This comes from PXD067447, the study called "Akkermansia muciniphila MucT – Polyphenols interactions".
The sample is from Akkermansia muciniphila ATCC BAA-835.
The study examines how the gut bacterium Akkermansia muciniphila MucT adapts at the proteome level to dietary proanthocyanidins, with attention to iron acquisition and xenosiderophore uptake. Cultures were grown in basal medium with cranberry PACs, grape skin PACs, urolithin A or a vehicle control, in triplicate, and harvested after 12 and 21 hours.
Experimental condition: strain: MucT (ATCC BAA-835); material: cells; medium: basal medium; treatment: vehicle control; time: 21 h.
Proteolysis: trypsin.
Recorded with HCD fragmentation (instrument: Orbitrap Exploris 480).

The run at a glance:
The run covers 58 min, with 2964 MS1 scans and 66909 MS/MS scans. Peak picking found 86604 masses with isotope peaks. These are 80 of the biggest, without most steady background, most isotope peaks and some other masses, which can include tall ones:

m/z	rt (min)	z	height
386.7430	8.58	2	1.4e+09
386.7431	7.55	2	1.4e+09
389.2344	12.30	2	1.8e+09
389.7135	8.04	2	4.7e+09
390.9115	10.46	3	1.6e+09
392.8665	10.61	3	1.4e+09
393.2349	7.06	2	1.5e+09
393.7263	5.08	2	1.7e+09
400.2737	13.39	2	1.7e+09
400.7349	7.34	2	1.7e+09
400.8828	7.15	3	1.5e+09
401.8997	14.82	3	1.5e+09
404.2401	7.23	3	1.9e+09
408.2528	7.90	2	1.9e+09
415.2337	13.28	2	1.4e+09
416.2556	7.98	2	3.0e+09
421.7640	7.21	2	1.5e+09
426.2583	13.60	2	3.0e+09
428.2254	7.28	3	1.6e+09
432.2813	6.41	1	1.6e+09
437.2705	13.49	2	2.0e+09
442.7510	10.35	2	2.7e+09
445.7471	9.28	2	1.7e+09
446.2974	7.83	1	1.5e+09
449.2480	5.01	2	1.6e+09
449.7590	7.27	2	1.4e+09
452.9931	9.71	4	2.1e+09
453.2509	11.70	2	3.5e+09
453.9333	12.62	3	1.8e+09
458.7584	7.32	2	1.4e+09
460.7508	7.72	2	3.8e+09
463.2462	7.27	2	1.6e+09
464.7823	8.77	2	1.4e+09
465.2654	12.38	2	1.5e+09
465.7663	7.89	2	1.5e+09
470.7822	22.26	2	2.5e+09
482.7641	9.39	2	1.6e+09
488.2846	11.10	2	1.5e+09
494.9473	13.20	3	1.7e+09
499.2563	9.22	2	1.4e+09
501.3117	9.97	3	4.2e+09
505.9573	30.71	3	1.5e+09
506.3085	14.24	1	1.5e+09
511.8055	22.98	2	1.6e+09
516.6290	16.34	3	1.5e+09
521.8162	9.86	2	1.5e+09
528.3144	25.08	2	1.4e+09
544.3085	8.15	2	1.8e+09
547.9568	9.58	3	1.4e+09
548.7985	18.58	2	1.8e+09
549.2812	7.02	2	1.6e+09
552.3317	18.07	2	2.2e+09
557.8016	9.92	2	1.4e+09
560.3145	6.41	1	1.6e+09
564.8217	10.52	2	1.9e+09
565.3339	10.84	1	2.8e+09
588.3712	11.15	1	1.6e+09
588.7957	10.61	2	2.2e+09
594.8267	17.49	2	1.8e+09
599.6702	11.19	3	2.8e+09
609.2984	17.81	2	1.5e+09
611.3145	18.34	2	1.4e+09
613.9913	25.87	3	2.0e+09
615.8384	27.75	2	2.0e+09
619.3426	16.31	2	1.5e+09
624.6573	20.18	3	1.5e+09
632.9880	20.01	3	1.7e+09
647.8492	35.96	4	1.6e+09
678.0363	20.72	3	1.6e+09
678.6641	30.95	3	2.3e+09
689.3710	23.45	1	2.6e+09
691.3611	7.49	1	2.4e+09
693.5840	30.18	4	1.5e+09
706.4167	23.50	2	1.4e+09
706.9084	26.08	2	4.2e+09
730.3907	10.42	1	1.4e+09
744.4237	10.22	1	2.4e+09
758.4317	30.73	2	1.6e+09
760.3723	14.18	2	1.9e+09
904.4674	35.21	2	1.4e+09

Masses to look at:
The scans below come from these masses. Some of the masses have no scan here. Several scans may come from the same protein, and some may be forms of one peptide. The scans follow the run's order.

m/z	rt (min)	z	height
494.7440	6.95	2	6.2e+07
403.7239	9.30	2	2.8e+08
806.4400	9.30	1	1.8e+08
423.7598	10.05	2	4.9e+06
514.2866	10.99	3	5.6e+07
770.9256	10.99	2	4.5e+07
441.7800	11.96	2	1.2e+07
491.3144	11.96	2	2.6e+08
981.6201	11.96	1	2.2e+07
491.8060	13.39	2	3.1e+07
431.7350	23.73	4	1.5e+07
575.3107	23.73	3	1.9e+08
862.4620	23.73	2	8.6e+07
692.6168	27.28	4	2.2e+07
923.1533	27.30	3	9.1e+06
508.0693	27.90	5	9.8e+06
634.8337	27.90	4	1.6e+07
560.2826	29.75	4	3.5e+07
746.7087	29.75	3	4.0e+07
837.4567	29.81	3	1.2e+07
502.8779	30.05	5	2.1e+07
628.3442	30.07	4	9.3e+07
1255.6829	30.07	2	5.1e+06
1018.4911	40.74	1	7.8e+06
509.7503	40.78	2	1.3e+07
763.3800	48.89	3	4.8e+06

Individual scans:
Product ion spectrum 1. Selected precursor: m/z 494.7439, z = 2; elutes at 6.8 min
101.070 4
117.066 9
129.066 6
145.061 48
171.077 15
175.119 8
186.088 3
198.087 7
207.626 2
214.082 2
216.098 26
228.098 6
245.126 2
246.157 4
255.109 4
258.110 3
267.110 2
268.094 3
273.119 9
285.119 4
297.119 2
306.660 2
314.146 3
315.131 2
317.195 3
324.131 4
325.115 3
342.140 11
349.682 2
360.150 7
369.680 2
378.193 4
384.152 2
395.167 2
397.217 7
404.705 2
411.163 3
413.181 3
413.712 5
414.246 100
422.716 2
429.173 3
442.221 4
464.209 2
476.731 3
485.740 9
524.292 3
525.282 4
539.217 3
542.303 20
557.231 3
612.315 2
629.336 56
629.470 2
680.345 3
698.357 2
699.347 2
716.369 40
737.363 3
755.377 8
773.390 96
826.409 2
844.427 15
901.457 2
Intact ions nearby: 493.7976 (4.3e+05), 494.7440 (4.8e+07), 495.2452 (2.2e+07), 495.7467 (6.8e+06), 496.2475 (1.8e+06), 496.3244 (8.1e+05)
Marked peaks:
175.119 y1
246.157 y2
317.195 y3
414.246 y4
542.303 y5
629.336 y6
716.369 y7
773.390 y8
844.427 y9
422.716 y9^2+
901.457 y10
145.061 b2
216.098 b3
273.119 b4
360.150 b5
397.217 y4-NH3
525.282 y5-NH3
612.315 y6-NH3
306.660 y6-NH3^2+
698.357 y7-H2O
699.347 y7-NH3
349.682 y7-H2O^2+
755.377 y8-H2O
378.193 y8-H2O^2+
826.409 y9-H2O
413.712 y9-H2O^2+
442.221 y10-H2O^2+
198.087 b3-H2O
255.109 b4-H2O
342.140 b5-H2O
429.173 b6-H2O
557.231 b7-H2O
117.066 a2
245.126 a4
485.740 parent-H2O^2+
129.066 int GA
186.088 int GAG
101.070 imm Q
Peptide call: SGAGSSQPAAR
How sure: near certain
Other candidates: none found
Protein: Glycosyl hydrolase (Amuc_1120, B2UR61)

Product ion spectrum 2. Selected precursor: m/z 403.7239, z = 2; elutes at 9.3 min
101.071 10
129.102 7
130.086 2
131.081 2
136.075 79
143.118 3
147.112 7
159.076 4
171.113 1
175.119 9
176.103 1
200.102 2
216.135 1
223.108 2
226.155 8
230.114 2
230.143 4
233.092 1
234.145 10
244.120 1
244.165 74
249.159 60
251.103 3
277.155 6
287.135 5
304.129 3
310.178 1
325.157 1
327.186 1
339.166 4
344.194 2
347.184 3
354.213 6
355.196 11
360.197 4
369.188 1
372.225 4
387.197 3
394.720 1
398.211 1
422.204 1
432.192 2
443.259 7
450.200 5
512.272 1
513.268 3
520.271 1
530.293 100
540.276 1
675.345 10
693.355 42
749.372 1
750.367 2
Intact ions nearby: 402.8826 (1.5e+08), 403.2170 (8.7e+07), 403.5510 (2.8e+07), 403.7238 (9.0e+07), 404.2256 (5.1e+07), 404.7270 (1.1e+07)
Marked peaks:
147.112 y1
244.165 y2
372.225 y3
443.259 y4
530.293 y5
693.355 y6
347.184 y6^2+
277.155 b2
129.102 y1-H2O
130.086 y1-NH3
226.155 y2-H2O
354.213 y3-H2O
355.196 y3-NH3
513.268 y5-NH3
675.345 y6-H2O
249.159 a2
394.720 parent-H2O^2+
131.081 int SA-CO
159.076 int SA
200.102 int AQ
223.108 int YS-CO
233.092 int YS-H2O
251.103 int YS
287.135 int SAQ
450.200 int YSAQ
101.071 imm Q
136.075 imm Y
Peptide call: LYSAQPK
How sure: near certain
Other candidates: none found
Protein: Glycosyl hydrolase (Amuc_1120, B2UR61)

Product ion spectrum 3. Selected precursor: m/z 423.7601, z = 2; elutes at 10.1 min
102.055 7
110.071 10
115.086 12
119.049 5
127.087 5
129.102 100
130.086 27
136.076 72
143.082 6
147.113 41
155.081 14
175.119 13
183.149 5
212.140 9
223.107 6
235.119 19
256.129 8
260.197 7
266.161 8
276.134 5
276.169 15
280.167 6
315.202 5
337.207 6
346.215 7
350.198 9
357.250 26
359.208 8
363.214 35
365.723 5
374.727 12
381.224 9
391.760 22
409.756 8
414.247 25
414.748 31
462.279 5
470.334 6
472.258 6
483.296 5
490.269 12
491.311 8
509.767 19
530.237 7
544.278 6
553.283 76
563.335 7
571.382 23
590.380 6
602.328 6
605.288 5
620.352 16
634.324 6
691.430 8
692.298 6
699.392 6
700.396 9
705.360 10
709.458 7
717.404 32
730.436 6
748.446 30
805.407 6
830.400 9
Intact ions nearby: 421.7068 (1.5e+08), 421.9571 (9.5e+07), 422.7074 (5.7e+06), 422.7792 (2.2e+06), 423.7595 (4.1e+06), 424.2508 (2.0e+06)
Marked peaks:
147.113 y1
260.197 y2
357.250 y3
470.334 y4
571.382 y5
276.134 b2
490.269 b4
129.102 y1-H2O
130.086 y1-NH3
212.140 b2-CH4SO
472.258 b4-H2O
391.760 parent-CH4SO^2+
Peptide call: M(ox)KTLPLK
How sure: near certain
Other candidates: none found
Protein: Glycosyl hydrolase (Amuc_1120, B2UR61)

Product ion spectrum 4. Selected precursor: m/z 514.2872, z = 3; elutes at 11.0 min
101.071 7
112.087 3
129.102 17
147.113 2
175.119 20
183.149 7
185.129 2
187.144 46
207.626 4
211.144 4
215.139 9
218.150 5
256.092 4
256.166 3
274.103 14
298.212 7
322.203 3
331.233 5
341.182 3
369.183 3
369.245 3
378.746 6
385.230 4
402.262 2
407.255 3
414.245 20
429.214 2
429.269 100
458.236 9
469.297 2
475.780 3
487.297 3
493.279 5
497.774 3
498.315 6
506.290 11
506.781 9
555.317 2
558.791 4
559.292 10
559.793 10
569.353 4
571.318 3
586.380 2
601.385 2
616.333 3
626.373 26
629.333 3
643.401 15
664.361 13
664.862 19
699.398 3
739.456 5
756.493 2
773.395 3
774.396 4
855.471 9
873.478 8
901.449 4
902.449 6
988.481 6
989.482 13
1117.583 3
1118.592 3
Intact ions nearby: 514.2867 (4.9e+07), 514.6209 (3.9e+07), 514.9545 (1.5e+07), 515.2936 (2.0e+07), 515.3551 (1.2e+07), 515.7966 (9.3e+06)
Relative to scan 1, this peptide measures about 552.37 Da heavier. Shared peaks include scan 1's y1, y4, y6, y8 and y10.
Marked peaks:
175.119 y1
414.245 y4
207.626 y4^2+
629.333 y6
773.395 y8
901.449 y10
988.481 y11
558.791 y12^2+
215.139 b2
187.144 a2
101.071 imm Q
112.087 imm R-NH3
Peptide call: TLPLKSGAGSSQPAAR
How sure: near certain
Other candidates: none found
Protein: Glycosyl hydrolase (Amuc_1120, B2UR61)

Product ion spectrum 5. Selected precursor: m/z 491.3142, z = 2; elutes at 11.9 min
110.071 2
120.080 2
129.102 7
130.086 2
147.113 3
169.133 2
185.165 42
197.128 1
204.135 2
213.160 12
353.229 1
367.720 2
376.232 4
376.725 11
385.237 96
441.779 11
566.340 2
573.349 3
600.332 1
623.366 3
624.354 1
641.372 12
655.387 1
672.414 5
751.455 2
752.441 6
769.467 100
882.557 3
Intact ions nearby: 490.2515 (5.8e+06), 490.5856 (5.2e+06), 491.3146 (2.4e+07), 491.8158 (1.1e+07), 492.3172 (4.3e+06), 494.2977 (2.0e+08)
Marked peaks:
147.113 y1
204.135 y2
573.349 y5
672.414 y6
769.467 y7
385.237 y7^2+
882.557 y8
441.779 y8^2+
213.160 b2
129.102 y1-H2O
130.086 y1-NH3
655.387 y6-NH3
752.441 y7-NH3
376.725 y7-NH3^2+
185.165 a2
169.133 int PV-CO
197.128 int PV
353.229 int PVR
566.340 int PVRVN
623.366 int PVRVNG
Peptide call: VLPVRVNGK
How sure: near certain
Other candidates: none found
Protein: Glycosyl hydrolase (Amuc_1120, B2UR61)

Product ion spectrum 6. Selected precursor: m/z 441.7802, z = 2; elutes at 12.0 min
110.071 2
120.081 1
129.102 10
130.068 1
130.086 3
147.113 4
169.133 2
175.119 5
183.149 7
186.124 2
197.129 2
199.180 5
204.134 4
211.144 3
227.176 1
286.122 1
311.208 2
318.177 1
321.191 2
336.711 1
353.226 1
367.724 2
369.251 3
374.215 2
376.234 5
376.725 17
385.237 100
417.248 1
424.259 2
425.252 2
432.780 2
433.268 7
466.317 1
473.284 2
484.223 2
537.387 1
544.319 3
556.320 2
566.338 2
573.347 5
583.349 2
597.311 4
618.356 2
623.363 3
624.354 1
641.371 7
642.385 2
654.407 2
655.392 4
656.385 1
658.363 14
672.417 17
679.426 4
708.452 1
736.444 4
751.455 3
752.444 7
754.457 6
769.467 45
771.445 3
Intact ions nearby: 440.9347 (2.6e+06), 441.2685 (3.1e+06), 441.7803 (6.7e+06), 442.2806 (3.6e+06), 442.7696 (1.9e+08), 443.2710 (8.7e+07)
Against scan 5, this peptide measures about 99.07 Da lighter. The two peak together, so the shorter may have broken off the longer in the ion source. Shared peaks include that scan's y1, y2, y5, y6, y7 and y7^2+.
Marked peaks:
147.113 y1
204.134 y2
318.177 y3
417.248 y4
573.347 y5
672.417 y6
336.711 y6^2+
769.467 y7
385.237 y7^2+
211.144 b2
466.317 b4
679.426 b6
736.444 b7
129.102 y1-H2O
130.086 y1-NH3
186.124 y2-H2O
556.320 y5-NH3
655.392 y6-NH3
752.444 y7-NH3
376.725 y7-NH3^2+
183.149 a2
708.452 a7
433.268 parent-NH3^2+
169.133 int PV-CO
197.129 int PV
566.338 int PVRVN
623.363 int PVRVNG
Peptide call: LPVRVNGK
How sure: near certain
Other candidates: none found
Protein: Glycosyl hydrolase (Amuc_1120, B2UR61)

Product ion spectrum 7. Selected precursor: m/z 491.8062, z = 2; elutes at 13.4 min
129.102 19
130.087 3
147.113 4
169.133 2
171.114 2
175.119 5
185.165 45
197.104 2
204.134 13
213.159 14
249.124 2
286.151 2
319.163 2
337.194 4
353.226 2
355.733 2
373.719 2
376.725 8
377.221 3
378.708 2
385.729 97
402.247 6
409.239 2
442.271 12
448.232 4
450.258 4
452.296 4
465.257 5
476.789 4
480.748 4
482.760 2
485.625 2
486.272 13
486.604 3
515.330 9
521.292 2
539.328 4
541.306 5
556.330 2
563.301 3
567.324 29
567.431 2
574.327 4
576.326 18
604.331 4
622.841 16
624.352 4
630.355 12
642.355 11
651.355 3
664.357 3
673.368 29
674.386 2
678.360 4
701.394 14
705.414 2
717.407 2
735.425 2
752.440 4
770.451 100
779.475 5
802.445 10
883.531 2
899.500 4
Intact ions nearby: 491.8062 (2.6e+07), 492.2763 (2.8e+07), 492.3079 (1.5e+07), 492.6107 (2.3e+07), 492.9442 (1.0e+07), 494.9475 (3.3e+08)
Against scan 5, the neutral mass is about 0.98 Da heavier. Recurring here: that scan's b2, y1 and y2. Shifted by that mass, divided by the ion's charge: scan 5's y5 to 574.327, y7 to 770.451, y7^2+ to 385.729, y8 to 883.531, y8^2+ to 442.271.
Marked peaks:
147.113 y1
204.134 y2
319.163 y3
574.327 y5
770.451 y7
385.729 y7^2+
883.531 y8
442.271 y8^2+
213.159 b2
779.475 b7
129.102 y1-H2O
130.087 y1-NH3
185.165 a2
452.296 int PVRV
567.324 int PVRVN(deam)
Peptide call: VLPVRVN(deam)GK
How sure: near certain
Other candidates: none found
Protein: Glycosyl hydrolase (Amuc_1120, B2UR61)

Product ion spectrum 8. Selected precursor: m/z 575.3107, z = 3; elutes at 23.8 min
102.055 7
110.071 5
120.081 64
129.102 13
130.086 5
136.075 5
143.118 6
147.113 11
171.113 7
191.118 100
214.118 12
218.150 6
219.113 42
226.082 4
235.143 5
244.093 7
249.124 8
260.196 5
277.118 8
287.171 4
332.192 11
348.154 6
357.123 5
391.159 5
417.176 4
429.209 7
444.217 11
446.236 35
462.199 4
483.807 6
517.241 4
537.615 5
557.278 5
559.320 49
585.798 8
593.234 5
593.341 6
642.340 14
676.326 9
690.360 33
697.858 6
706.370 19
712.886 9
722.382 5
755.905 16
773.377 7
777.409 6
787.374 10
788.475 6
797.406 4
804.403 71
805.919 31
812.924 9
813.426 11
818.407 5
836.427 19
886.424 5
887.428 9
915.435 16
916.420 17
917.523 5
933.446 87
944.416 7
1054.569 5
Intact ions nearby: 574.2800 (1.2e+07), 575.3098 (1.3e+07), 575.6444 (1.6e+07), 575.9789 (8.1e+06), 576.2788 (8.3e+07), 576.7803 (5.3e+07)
Marked peaks:
147.113 y1
260.196 y2
788.475 y7
1054.569 y9
712.886 y13^2+
777.409 y14^2+
805.919 y15^2+
537.615 y15^3+
171.113 b2
676.326 b13^2+
129.102 y1-H2O
130.086 y1-NH3
797.406 y15-NH3^2+
143.118 a2
102.055 imm E
110.071 imm H
Peptide call: LGEGNKAHEMVQGLLK
How sure: very likely
Other candidates: none found
Protein: Glycosyl hydrolase (Amuc_1120, B2UR61)
Looks chimeric with: AFENMLNNAK [z=2] - y2 218.150, b2 219.113, y3 332.192, b3 348.154, y4 446.236, b4 462.199, y5 559.320, b5 593.234, y6 690.360, y7 804.403, y8 933.446

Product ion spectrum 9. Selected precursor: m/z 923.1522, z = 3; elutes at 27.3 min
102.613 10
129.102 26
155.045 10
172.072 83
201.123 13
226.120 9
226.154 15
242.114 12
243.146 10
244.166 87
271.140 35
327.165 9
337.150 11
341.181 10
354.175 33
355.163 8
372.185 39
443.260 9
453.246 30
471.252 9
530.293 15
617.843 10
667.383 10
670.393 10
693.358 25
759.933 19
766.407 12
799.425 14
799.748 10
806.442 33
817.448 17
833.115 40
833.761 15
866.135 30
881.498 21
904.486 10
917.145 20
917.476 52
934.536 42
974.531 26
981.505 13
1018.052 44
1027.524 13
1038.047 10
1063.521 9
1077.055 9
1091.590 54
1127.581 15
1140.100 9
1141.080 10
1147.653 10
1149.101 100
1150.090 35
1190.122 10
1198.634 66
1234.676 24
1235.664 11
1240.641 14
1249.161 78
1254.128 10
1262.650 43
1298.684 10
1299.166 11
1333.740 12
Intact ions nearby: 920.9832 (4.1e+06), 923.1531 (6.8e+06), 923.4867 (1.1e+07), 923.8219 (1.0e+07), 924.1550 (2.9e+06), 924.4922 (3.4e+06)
Compared with scan 2, this peptide measures about 1961.00 Da heavier. Shared peaks include that scan's y2, y4, y5 and y6.
Marked peaks:
244.166 y2
443.260 y4
530.293 y5
693.358 y6
806.442 y7
934.536 y8
1147.653 y10
1234.676 y11
617.843 y11^2+
1333.740 y12
667.383 y12^2+
759.933 y14^2+
817.448 y15^2+
881.498 y16^2+
974.531 y17^2+
1018.052 y18^2+
1091.590 y19^2+
1149.101 y20^2+
1249.161 y22^2+
1298.684 y23^2+
866.135 y23^3+
172.072 b2
271.140 b3
372.185 b4
471.252 b5
981.505 b18^2+
1038.047 b19^2+
1198.634 b22^2+
1262.650 b23^2+
129.102 y1-H2O
226.154 y2-H2O
1140.100 y20-H2O^2+
1240.641 y22-NH3^2+
155.045 b2-NH3
354.175 b4-H2O
355.163 b4-NH3
453.246 b5-H2O
1254.128 b23-NH3^2+
243.146 a3
917.145 parent-H2O^3+
201.123 int VT
226.120 int QP
917.476 parent-H2O^3+ isotope
Peptide call: GNVTVDFSWKDGKVSNVKLYSAQPK
How sure: near certain
Other candidates: none found
Protein: Glycosyl hydrolase (Amuc_1120, B2UR61)

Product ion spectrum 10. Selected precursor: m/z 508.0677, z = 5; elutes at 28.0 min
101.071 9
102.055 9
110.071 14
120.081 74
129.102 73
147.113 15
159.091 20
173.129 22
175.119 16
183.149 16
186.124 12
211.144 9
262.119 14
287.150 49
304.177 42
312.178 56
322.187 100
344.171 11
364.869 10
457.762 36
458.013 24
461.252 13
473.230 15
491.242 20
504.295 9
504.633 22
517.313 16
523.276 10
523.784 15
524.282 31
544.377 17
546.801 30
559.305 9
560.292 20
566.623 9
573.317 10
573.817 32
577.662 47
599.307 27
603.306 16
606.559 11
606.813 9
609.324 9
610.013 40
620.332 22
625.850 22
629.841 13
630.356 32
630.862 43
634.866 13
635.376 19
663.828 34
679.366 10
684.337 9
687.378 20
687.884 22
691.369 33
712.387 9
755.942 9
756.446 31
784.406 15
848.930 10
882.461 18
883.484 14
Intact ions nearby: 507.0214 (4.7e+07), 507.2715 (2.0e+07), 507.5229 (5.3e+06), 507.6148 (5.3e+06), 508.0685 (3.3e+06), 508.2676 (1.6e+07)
Marked peaks:
175.119 y1
312.178 y2
625.850 y10^2+
691.369 y11^2+
461.252 y11^3+
784.406 y12^2+
523.276 y12^3+
848.930 y13^2+
599.307 b6
712.387 b7
101.071 imm Q
102.055 imm E
110.071 imm H
159.091 imm W
Peptide call: IGKEGNLQEWMIDRIPKTDHR
How sure: very likely
Other candidates: none found
Protein: Glycosyl hydrolase (Amuc_1120, B2UR61)

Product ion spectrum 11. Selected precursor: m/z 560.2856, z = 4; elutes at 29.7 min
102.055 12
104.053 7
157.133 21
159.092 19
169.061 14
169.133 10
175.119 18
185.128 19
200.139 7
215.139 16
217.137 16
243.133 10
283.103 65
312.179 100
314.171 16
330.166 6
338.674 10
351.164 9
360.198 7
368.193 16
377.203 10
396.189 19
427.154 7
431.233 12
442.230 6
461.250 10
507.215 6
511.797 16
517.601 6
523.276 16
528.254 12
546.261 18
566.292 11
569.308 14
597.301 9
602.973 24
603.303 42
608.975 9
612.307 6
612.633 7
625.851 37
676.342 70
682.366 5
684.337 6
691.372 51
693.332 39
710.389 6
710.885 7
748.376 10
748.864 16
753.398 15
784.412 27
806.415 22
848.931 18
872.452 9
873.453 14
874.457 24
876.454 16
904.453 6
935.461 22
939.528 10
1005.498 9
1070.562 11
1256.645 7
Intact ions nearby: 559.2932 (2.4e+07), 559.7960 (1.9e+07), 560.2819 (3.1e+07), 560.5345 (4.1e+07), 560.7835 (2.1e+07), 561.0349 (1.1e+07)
Compared with scan 10, the neutral mass is about 298.19 Da lighter. The peaks in common include scan 10's y1, y2, y10^2+, y11^2+, y11^3+, y12^2+, y12^3+ and y13^2+.
Marked peaks:
175.119 y1
312.179 y2
528.254 y4
753.398 y6
377.203 y6^2+
511.797 y8^2+
569.308 y9^2+
625.851 y10^2+
691.372 y11^2+
461.250 y11^3+
784.412 y12^2+
523.276 y12^3+
848.931 y13^2+
566.292 y13^3+
608.975 y14^3+
682.366 y11-H2O^2+
904.453 y14-NH3^2+
169.061 b2-H2O
283.103 b3-H2O
396.189 b4-H2O
102.055 a1
442.230 int PKTD
104.053 imm M
159.092 imm W
Peptide call: EGNLQEWMIDRIPKTDHR
How sure: near certain
Other candidates: none found
Protein: Glycosyl hydrolase (Amuc_1120, B2UR61)
Looks chimeric with: ALELFDAGGAR [z=2] - b2 185.128, b3 314.171, y4 360.198, y5 431.233, y6 546.261, y7 693.332, y8 806.415, y9 935.461

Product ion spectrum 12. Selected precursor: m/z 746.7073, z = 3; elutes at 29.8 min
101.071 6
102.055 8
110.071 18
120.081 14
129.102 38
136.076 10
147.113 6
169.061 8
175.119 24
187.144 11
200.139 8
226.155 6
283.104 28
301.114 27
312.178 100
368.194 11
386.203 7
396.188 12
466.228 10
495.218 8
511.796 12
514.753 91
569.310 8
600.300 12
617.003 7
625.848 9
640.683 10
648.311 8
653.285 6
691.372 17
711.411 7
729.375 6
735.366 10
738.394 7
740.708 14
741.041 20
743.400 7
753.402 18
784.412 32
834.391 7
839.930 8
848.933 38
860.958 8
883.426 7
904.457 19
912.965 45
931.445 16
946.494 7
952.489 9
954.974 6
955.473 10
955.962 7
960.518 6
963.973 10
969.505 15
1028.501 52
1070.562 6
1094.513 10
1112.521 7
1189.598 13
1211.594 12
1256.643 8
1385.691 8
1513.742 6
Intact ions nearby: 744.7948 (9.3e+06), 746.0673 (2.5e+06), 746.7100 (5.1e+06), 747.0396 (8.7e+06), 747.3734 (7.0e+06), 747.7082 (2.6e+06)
The same neutral mass as scan 11, in a different charge state and at about the same time. The peaks in common include scan 11's y2, y6, y8^2+, y9^2+, y10^2+, y11^2+, y12^2+ and y13^2+.
Marked peaks:
175.119 y1
312.178 y2
753.402 y6
511.796 y8^2+
569.310 y9^2+
625.848 y10^2+
691.372 y11^2+
784.412 y12^2+
848.933 y13^2+
912.965 y14^2+
969.505 y15^2+
301.114 b3
963.973 b16^2+
839.930 y13-H2O^2+
904.457 y14-NH3^2+
169.061 b2-H2O
283.104 b3-H2O
396.188 b4-H2O
653.285 b6-H2O
954.974 b16-H2O^2+
102.055 a1
740.708 parent-H2O^3+
226.155 int PK
101.071 imm Q
110.071 imm H
741.041 parent-H2O^3+ isotope
955.473 b16-H2O^2+ isotope
Peptide call: EGNLQEWMIDRIPKTDHR
How sure: near certain
Other candidates: none found
Protein: Glycosyl hydrolase (Amuc_1120, B2UR61)
Looks chimeric with: GKGEDIPADAGTVPPWMTPSGR [z=3] - b6 600.300, y6 648.311, y7 834.391, y8 931.445, y9 1028.501, b12 1112.521, b13 1211.594

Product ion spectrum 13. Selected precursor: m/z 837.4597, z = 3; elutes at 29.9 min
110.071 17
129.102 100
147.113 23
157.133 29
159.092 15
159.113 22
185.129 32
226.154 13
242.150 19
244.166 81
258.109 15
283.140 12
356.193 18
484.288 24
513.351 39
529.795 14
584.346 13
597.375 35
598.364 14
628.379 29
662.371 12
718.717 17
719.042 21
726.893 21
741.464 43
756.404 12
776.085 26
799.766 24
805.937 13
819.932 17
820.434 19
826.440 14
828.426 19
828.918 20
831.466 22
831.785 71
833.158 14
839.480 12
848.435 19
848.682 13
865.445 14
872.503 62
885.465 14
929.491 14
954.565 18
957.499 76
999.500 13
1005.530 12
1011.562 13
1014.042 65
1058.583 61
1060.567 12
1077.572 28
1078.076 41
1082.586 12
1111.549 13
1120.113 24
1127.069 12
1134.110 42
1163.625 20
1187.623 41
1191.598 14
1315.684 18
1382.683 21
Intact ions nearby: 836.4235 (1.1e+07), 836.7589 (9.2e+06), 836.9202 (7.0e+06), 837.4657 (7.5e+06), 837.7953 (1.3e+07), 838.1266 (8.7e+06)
Marked peaks:
147.113 y1
244.166 y2
513.351 y4
628.379 y5
741.464 y6
872.503 y7
1058.583 y8
529.795 y8^2+
1187.623 y9
1315.684 y10
957.499 y16^2+
1014.042 y17^2+
1078.076 y18^2+
1163.625 y20^2+
776.085 y20^3+
799.766 y21^3+
185.129 b2
242.150 b3
356.193 b4
484.288 b5
597.375 b6
1082.586 b11
662.371 b13^2+
726.893 b14^2+
819.932 b15^2+
885.465 b16^2+
999.500 b18^2+
1077.572 b19^2+
1134.110 b20^2+
129.102 y1-H2O
226.154 y2-H2O
1005.530 y17-NH3^2+
157.133 a2
831.785 parent-NH3^3+
258.109 int QE
159.092 imm W
820.434 b15^2+ isotope
Peptide call: LAGNKIGKEGNLQEWMIDRIPK
How sure: near certain
Other candidates: none found
Protein: Glycosyl hydrolase (Amuc_1120, B2UR61)

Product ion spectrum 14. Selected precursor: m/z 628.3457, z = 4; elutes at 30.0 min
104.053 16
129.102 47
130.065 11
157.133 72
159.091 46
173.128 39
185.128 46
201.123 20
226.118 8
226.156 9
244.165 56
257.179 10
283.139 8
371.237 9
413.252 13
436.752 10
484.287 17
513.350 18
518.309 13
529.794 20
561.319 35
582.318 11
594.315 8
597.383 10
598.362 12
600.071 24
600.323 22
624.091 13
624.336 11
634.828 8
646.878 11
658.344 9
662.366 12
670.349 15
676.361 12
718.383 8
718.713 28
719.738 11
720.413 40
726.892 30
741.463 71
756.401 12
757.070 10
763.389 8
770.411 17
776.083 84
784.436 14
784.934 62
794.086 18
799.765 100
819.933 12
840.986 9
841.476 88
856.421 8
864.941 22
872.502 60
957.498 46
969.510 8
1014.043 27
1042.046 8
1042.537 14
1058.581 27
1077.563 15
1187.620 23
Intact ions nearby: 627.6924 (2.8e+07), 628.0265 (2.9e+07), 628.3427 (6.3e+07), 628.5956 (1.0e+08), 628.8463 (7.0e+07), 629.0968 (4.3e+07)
Same neutral mass as scan 13, in a different charge state and at about the same time. Recurring here: that scan's y7, y8, y8^2+, y9, y16^2+, y17^2+, y20^3+ and y21^3+.
Marked peaks:
244.165 y2
513.350 y4
257.179 y4^2+
741.463 y6
371.237 y6^2+
872.502 y7
436.752 y7^2+
1058.581 y8
529.794 y8^2+
1187.620 y9
594.315 y9^2+
658.344 y10^2+
864.941 y14^2+
957.498 y16^2+
1014.043 y17^2+
676.361 y17^3+
757.070 y19^3+
776.083 y20^3+
582.318 y20^4+
799.765 y21^3+
600.071 y21^4+
185.128 b2
484.287 b5
662.366 b13^2+
726.892 b14^2+
819.933 b15^2+
1077.563 b19^2+
718.713 b19^3+
756.401 b20^3+
129.102 y1-H2O
226.156 y2-H2O
763.389 y12-NH3^2+
856.421 y14-NH3^2+
718.383 b14-NH3^2+
157.133 a2
624.091 parent-NH3^4+
413.252 int GNKI
104.053 imm M
159.091 imm W
600.323 y21^4+ isotope
624.336 parent-NH3^4+ isotope
Peptide call: LAGNKIGKEGNLQEWMIDRIPK
How sure: near certain
Other candidates: none found
Protein: Glycosyl hydrolase (Amuc_1120, B2UR61)

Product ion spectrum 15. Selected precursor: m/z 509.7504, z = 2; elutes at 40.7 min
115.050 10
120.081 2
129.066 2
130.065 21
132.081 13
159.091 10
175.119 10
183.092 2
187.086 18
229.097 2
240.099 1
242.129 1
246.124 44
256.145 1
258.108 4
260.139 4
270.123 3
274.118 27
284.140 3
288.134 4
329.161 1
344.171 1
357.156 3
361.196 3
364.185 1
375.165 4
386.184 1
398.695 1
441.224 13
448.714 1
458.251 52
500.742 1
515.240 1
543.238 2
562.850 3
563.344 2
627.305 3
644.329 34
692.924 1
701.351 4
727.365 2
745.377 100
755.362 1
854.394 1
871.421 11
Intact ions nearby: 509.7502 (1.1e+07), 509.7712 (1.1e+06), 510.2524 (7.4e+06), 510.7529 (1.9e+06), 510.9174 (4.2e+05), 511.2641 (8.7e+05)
Marked peaks:
175.119 y1
361.196 y2
458.251 y3
644.329 y4
745.377 y5
274.118 b2
375.165 b3
344.171 y2-NH3
441.224 y3-NH3
627.305 y4-NH3
727.365 y5-H2O
364.185 y5-H2O^2+
357.156 b3-H2O
543.238 b4-H2O
246.124 a2
500.742 parent-H2O^2+
256.145 int WP-CO
260.139 int WT-CO
270.123 int WT-H2O
284.140 int WP
288.134 int WT
159.091 imm W
Peptide call: SWTWPWR
How sure: near certain
Other candidates: none found
Protein: Glycosyl hydrolase (Amuc_1120, B2UR61)

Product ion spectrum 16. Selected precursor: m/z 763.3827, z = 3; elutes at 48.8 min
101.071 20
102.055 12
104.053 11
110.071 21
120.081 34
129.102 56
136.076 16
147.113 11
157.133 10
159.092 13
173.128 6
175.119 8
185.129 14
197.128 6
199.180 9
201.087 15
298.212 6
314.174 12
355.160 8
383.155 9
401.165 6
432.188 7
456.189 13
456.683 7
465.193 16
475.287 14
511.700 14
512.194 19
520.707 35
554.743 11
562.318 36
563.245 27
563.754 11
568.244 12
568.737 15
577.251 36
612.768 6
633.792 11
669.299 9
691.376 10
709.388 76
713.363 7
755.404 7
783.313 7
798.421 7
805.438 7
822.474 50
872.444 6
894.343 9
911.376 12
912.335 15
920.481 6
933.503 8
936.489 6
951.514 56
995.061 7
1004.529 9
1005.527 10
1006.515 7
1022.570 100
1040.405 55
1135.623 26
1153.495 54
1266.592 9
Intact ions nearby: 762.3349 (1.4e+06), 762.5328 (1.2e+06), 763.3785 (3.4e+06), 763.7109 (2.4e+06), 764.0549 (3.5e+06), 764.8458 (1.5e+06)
Marked peaks:
147.113 y1
475.287 y4
562.318 y5
709.388 y6
822.474 y7
951.514 y8
1135.623 y10
401.165 b4
456.683 b8^2+
1040.405 b9
520.707 b9^2+
1153.495 b10
577.251 b10^2+
1266.592 b11
633.792 b11^2+
129.102 y1-H2O
691.376 y6-H2O
805.438 y7-NH3
933.503 y8-H2O
1004.529 y9-H2O
1005.527 y9-NH3
383.155 b4-H2O
894.343 b8-H2O
511.700 b9-H2O^2+
512.194 b9-NH3^2+
568.244 b10-H2O^2+
568.737 b10-NH3^2+
102.055 a1
157.133 int IA-CO
185.129 int IA
201.087 int AE
298.212 int LIA
101.071 imm Q
104.053 imm M
110.071 imm H
120.081 imm F
Peptide call: EDGVMHDQQLIAELFSNTIK
How sure: toss-up
Other candidates: EDGVMHDQQIIAELFSNTIK, toss-up
The I/L forms fit the peaks equally well.
Protein: Glycosyl hydrolase (Amuc_1120, B2UR61)

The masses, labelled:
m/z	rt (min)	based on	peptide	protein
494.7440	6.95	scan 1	SGAGSSQPAAR	Glycosyl hydrolase (B2UR61)
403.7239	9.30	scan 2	LYSAQPK	Glycosyl hydrolase (B2UR61)
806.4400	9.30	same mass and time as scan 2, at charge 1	LYSAQPK	Glycosyl hydrolase (B2UR61)
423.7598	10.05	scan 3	M(ox)KTLPLK	Glycosyl hydrolase (B2UR61)
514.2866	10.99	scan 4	TLPLKSGAGSSQPAAR	Glycosyl hydrolase (B2UR61)
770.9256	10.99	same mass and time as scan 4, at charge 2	TLPLKSGAGSSQPAAR	Glycosyl hydrolase (B2UR61)
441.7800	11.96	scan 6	LPVRVNGK	Glycosyl hydrolase (B2UR61)
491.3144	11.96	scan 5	VLPVRVNGK	Glycosyl hydrolase (B2UR61)
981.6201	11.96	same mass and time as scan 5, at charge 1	VLPVRVNGK	Glycosyl hydrolase (B2UR61)
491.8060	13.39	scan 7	VLPVRVN(deam)GK	Glycosyl hydrolase (B2UR61)
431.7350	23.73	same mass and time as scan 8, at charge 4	LGEGNKAHEMVQGLLK	Glycosyl hydrolase (B2UR61)
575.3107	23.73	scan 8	LGEGNKAHEMVQGLLK	Glycosyl hydrolase (B2UR61)
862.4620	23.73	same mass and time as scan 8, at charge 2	LGEGNKAHEMVQGLLK	Glycosyl hydrolase (B2UR61)
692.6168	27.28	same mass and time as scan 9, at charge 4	GNVTVDFSWKDGKVSNVKLYSAQPK	Glycosyl hydrolase (B2UR61)
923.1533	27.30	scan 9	GNVTVDFSWKDGKVSNVKLYSAQPK	Glycosyl hydrolase (B2UR61)
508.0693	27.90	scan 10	IGKEGNLQEWMIDRIPKTDHR	Glycosyl hydrolase (B2UR61)
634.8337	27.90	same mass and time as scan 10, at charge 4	IGKEGNLQEWMIDRIPKTDHR	Glycosyl hydrolase (B2UR61)
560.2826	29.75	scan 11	EGNLQEWMIDRIPKTDHR	Glycosyl hydrolase (B2UR61)
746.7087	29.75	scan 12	EGNLQEWMIDRIPKTDHR	Glycosyl hydrolase (B2UR61)
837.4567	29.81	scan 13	LAGNKIGKEGNLQEWMIDRIPK	Glycosyl hydrolase (B2UR61)
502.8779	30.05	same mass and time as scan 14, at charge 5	LAGNKIGKEGNLQEWMIDRIPK	Glycosyl hydrolase (B2UR61)
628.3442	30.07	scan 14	LAGNKIGKEGNLQEWMIDRIPK	Glycosyl hydrolase (B2UR61)
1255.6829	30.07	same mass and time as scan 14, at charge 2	LAGNKIGKEGNLQEWMIDRIPK	Glycosyl hydrolase (B2UR61)
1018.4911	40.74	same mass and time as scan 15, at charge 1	SWTWPWR	Glycosyl hydrolase (B2UR61)
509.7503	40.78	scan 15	SWTWPWR	Glycosyl hydrolase (B2UR61)
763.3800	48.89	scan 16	EDGVMHDQQLIAELFSNTIK (I or L uncertain)	Glycosyl hydrolase (B2UR61)

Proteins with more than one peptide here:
- Scans 1, 2, 3, 4, 5, 6, 7, 8, 9, 10, 11, 12, 13, 14, 15 and 16: 13 peptides of Glycosyl hydrolase (Amuc_1120, B2UR61). These scans cover residues 546-565, 587-612, 654-660, 667-682, 742-775 and 779-796 of its 796 residues.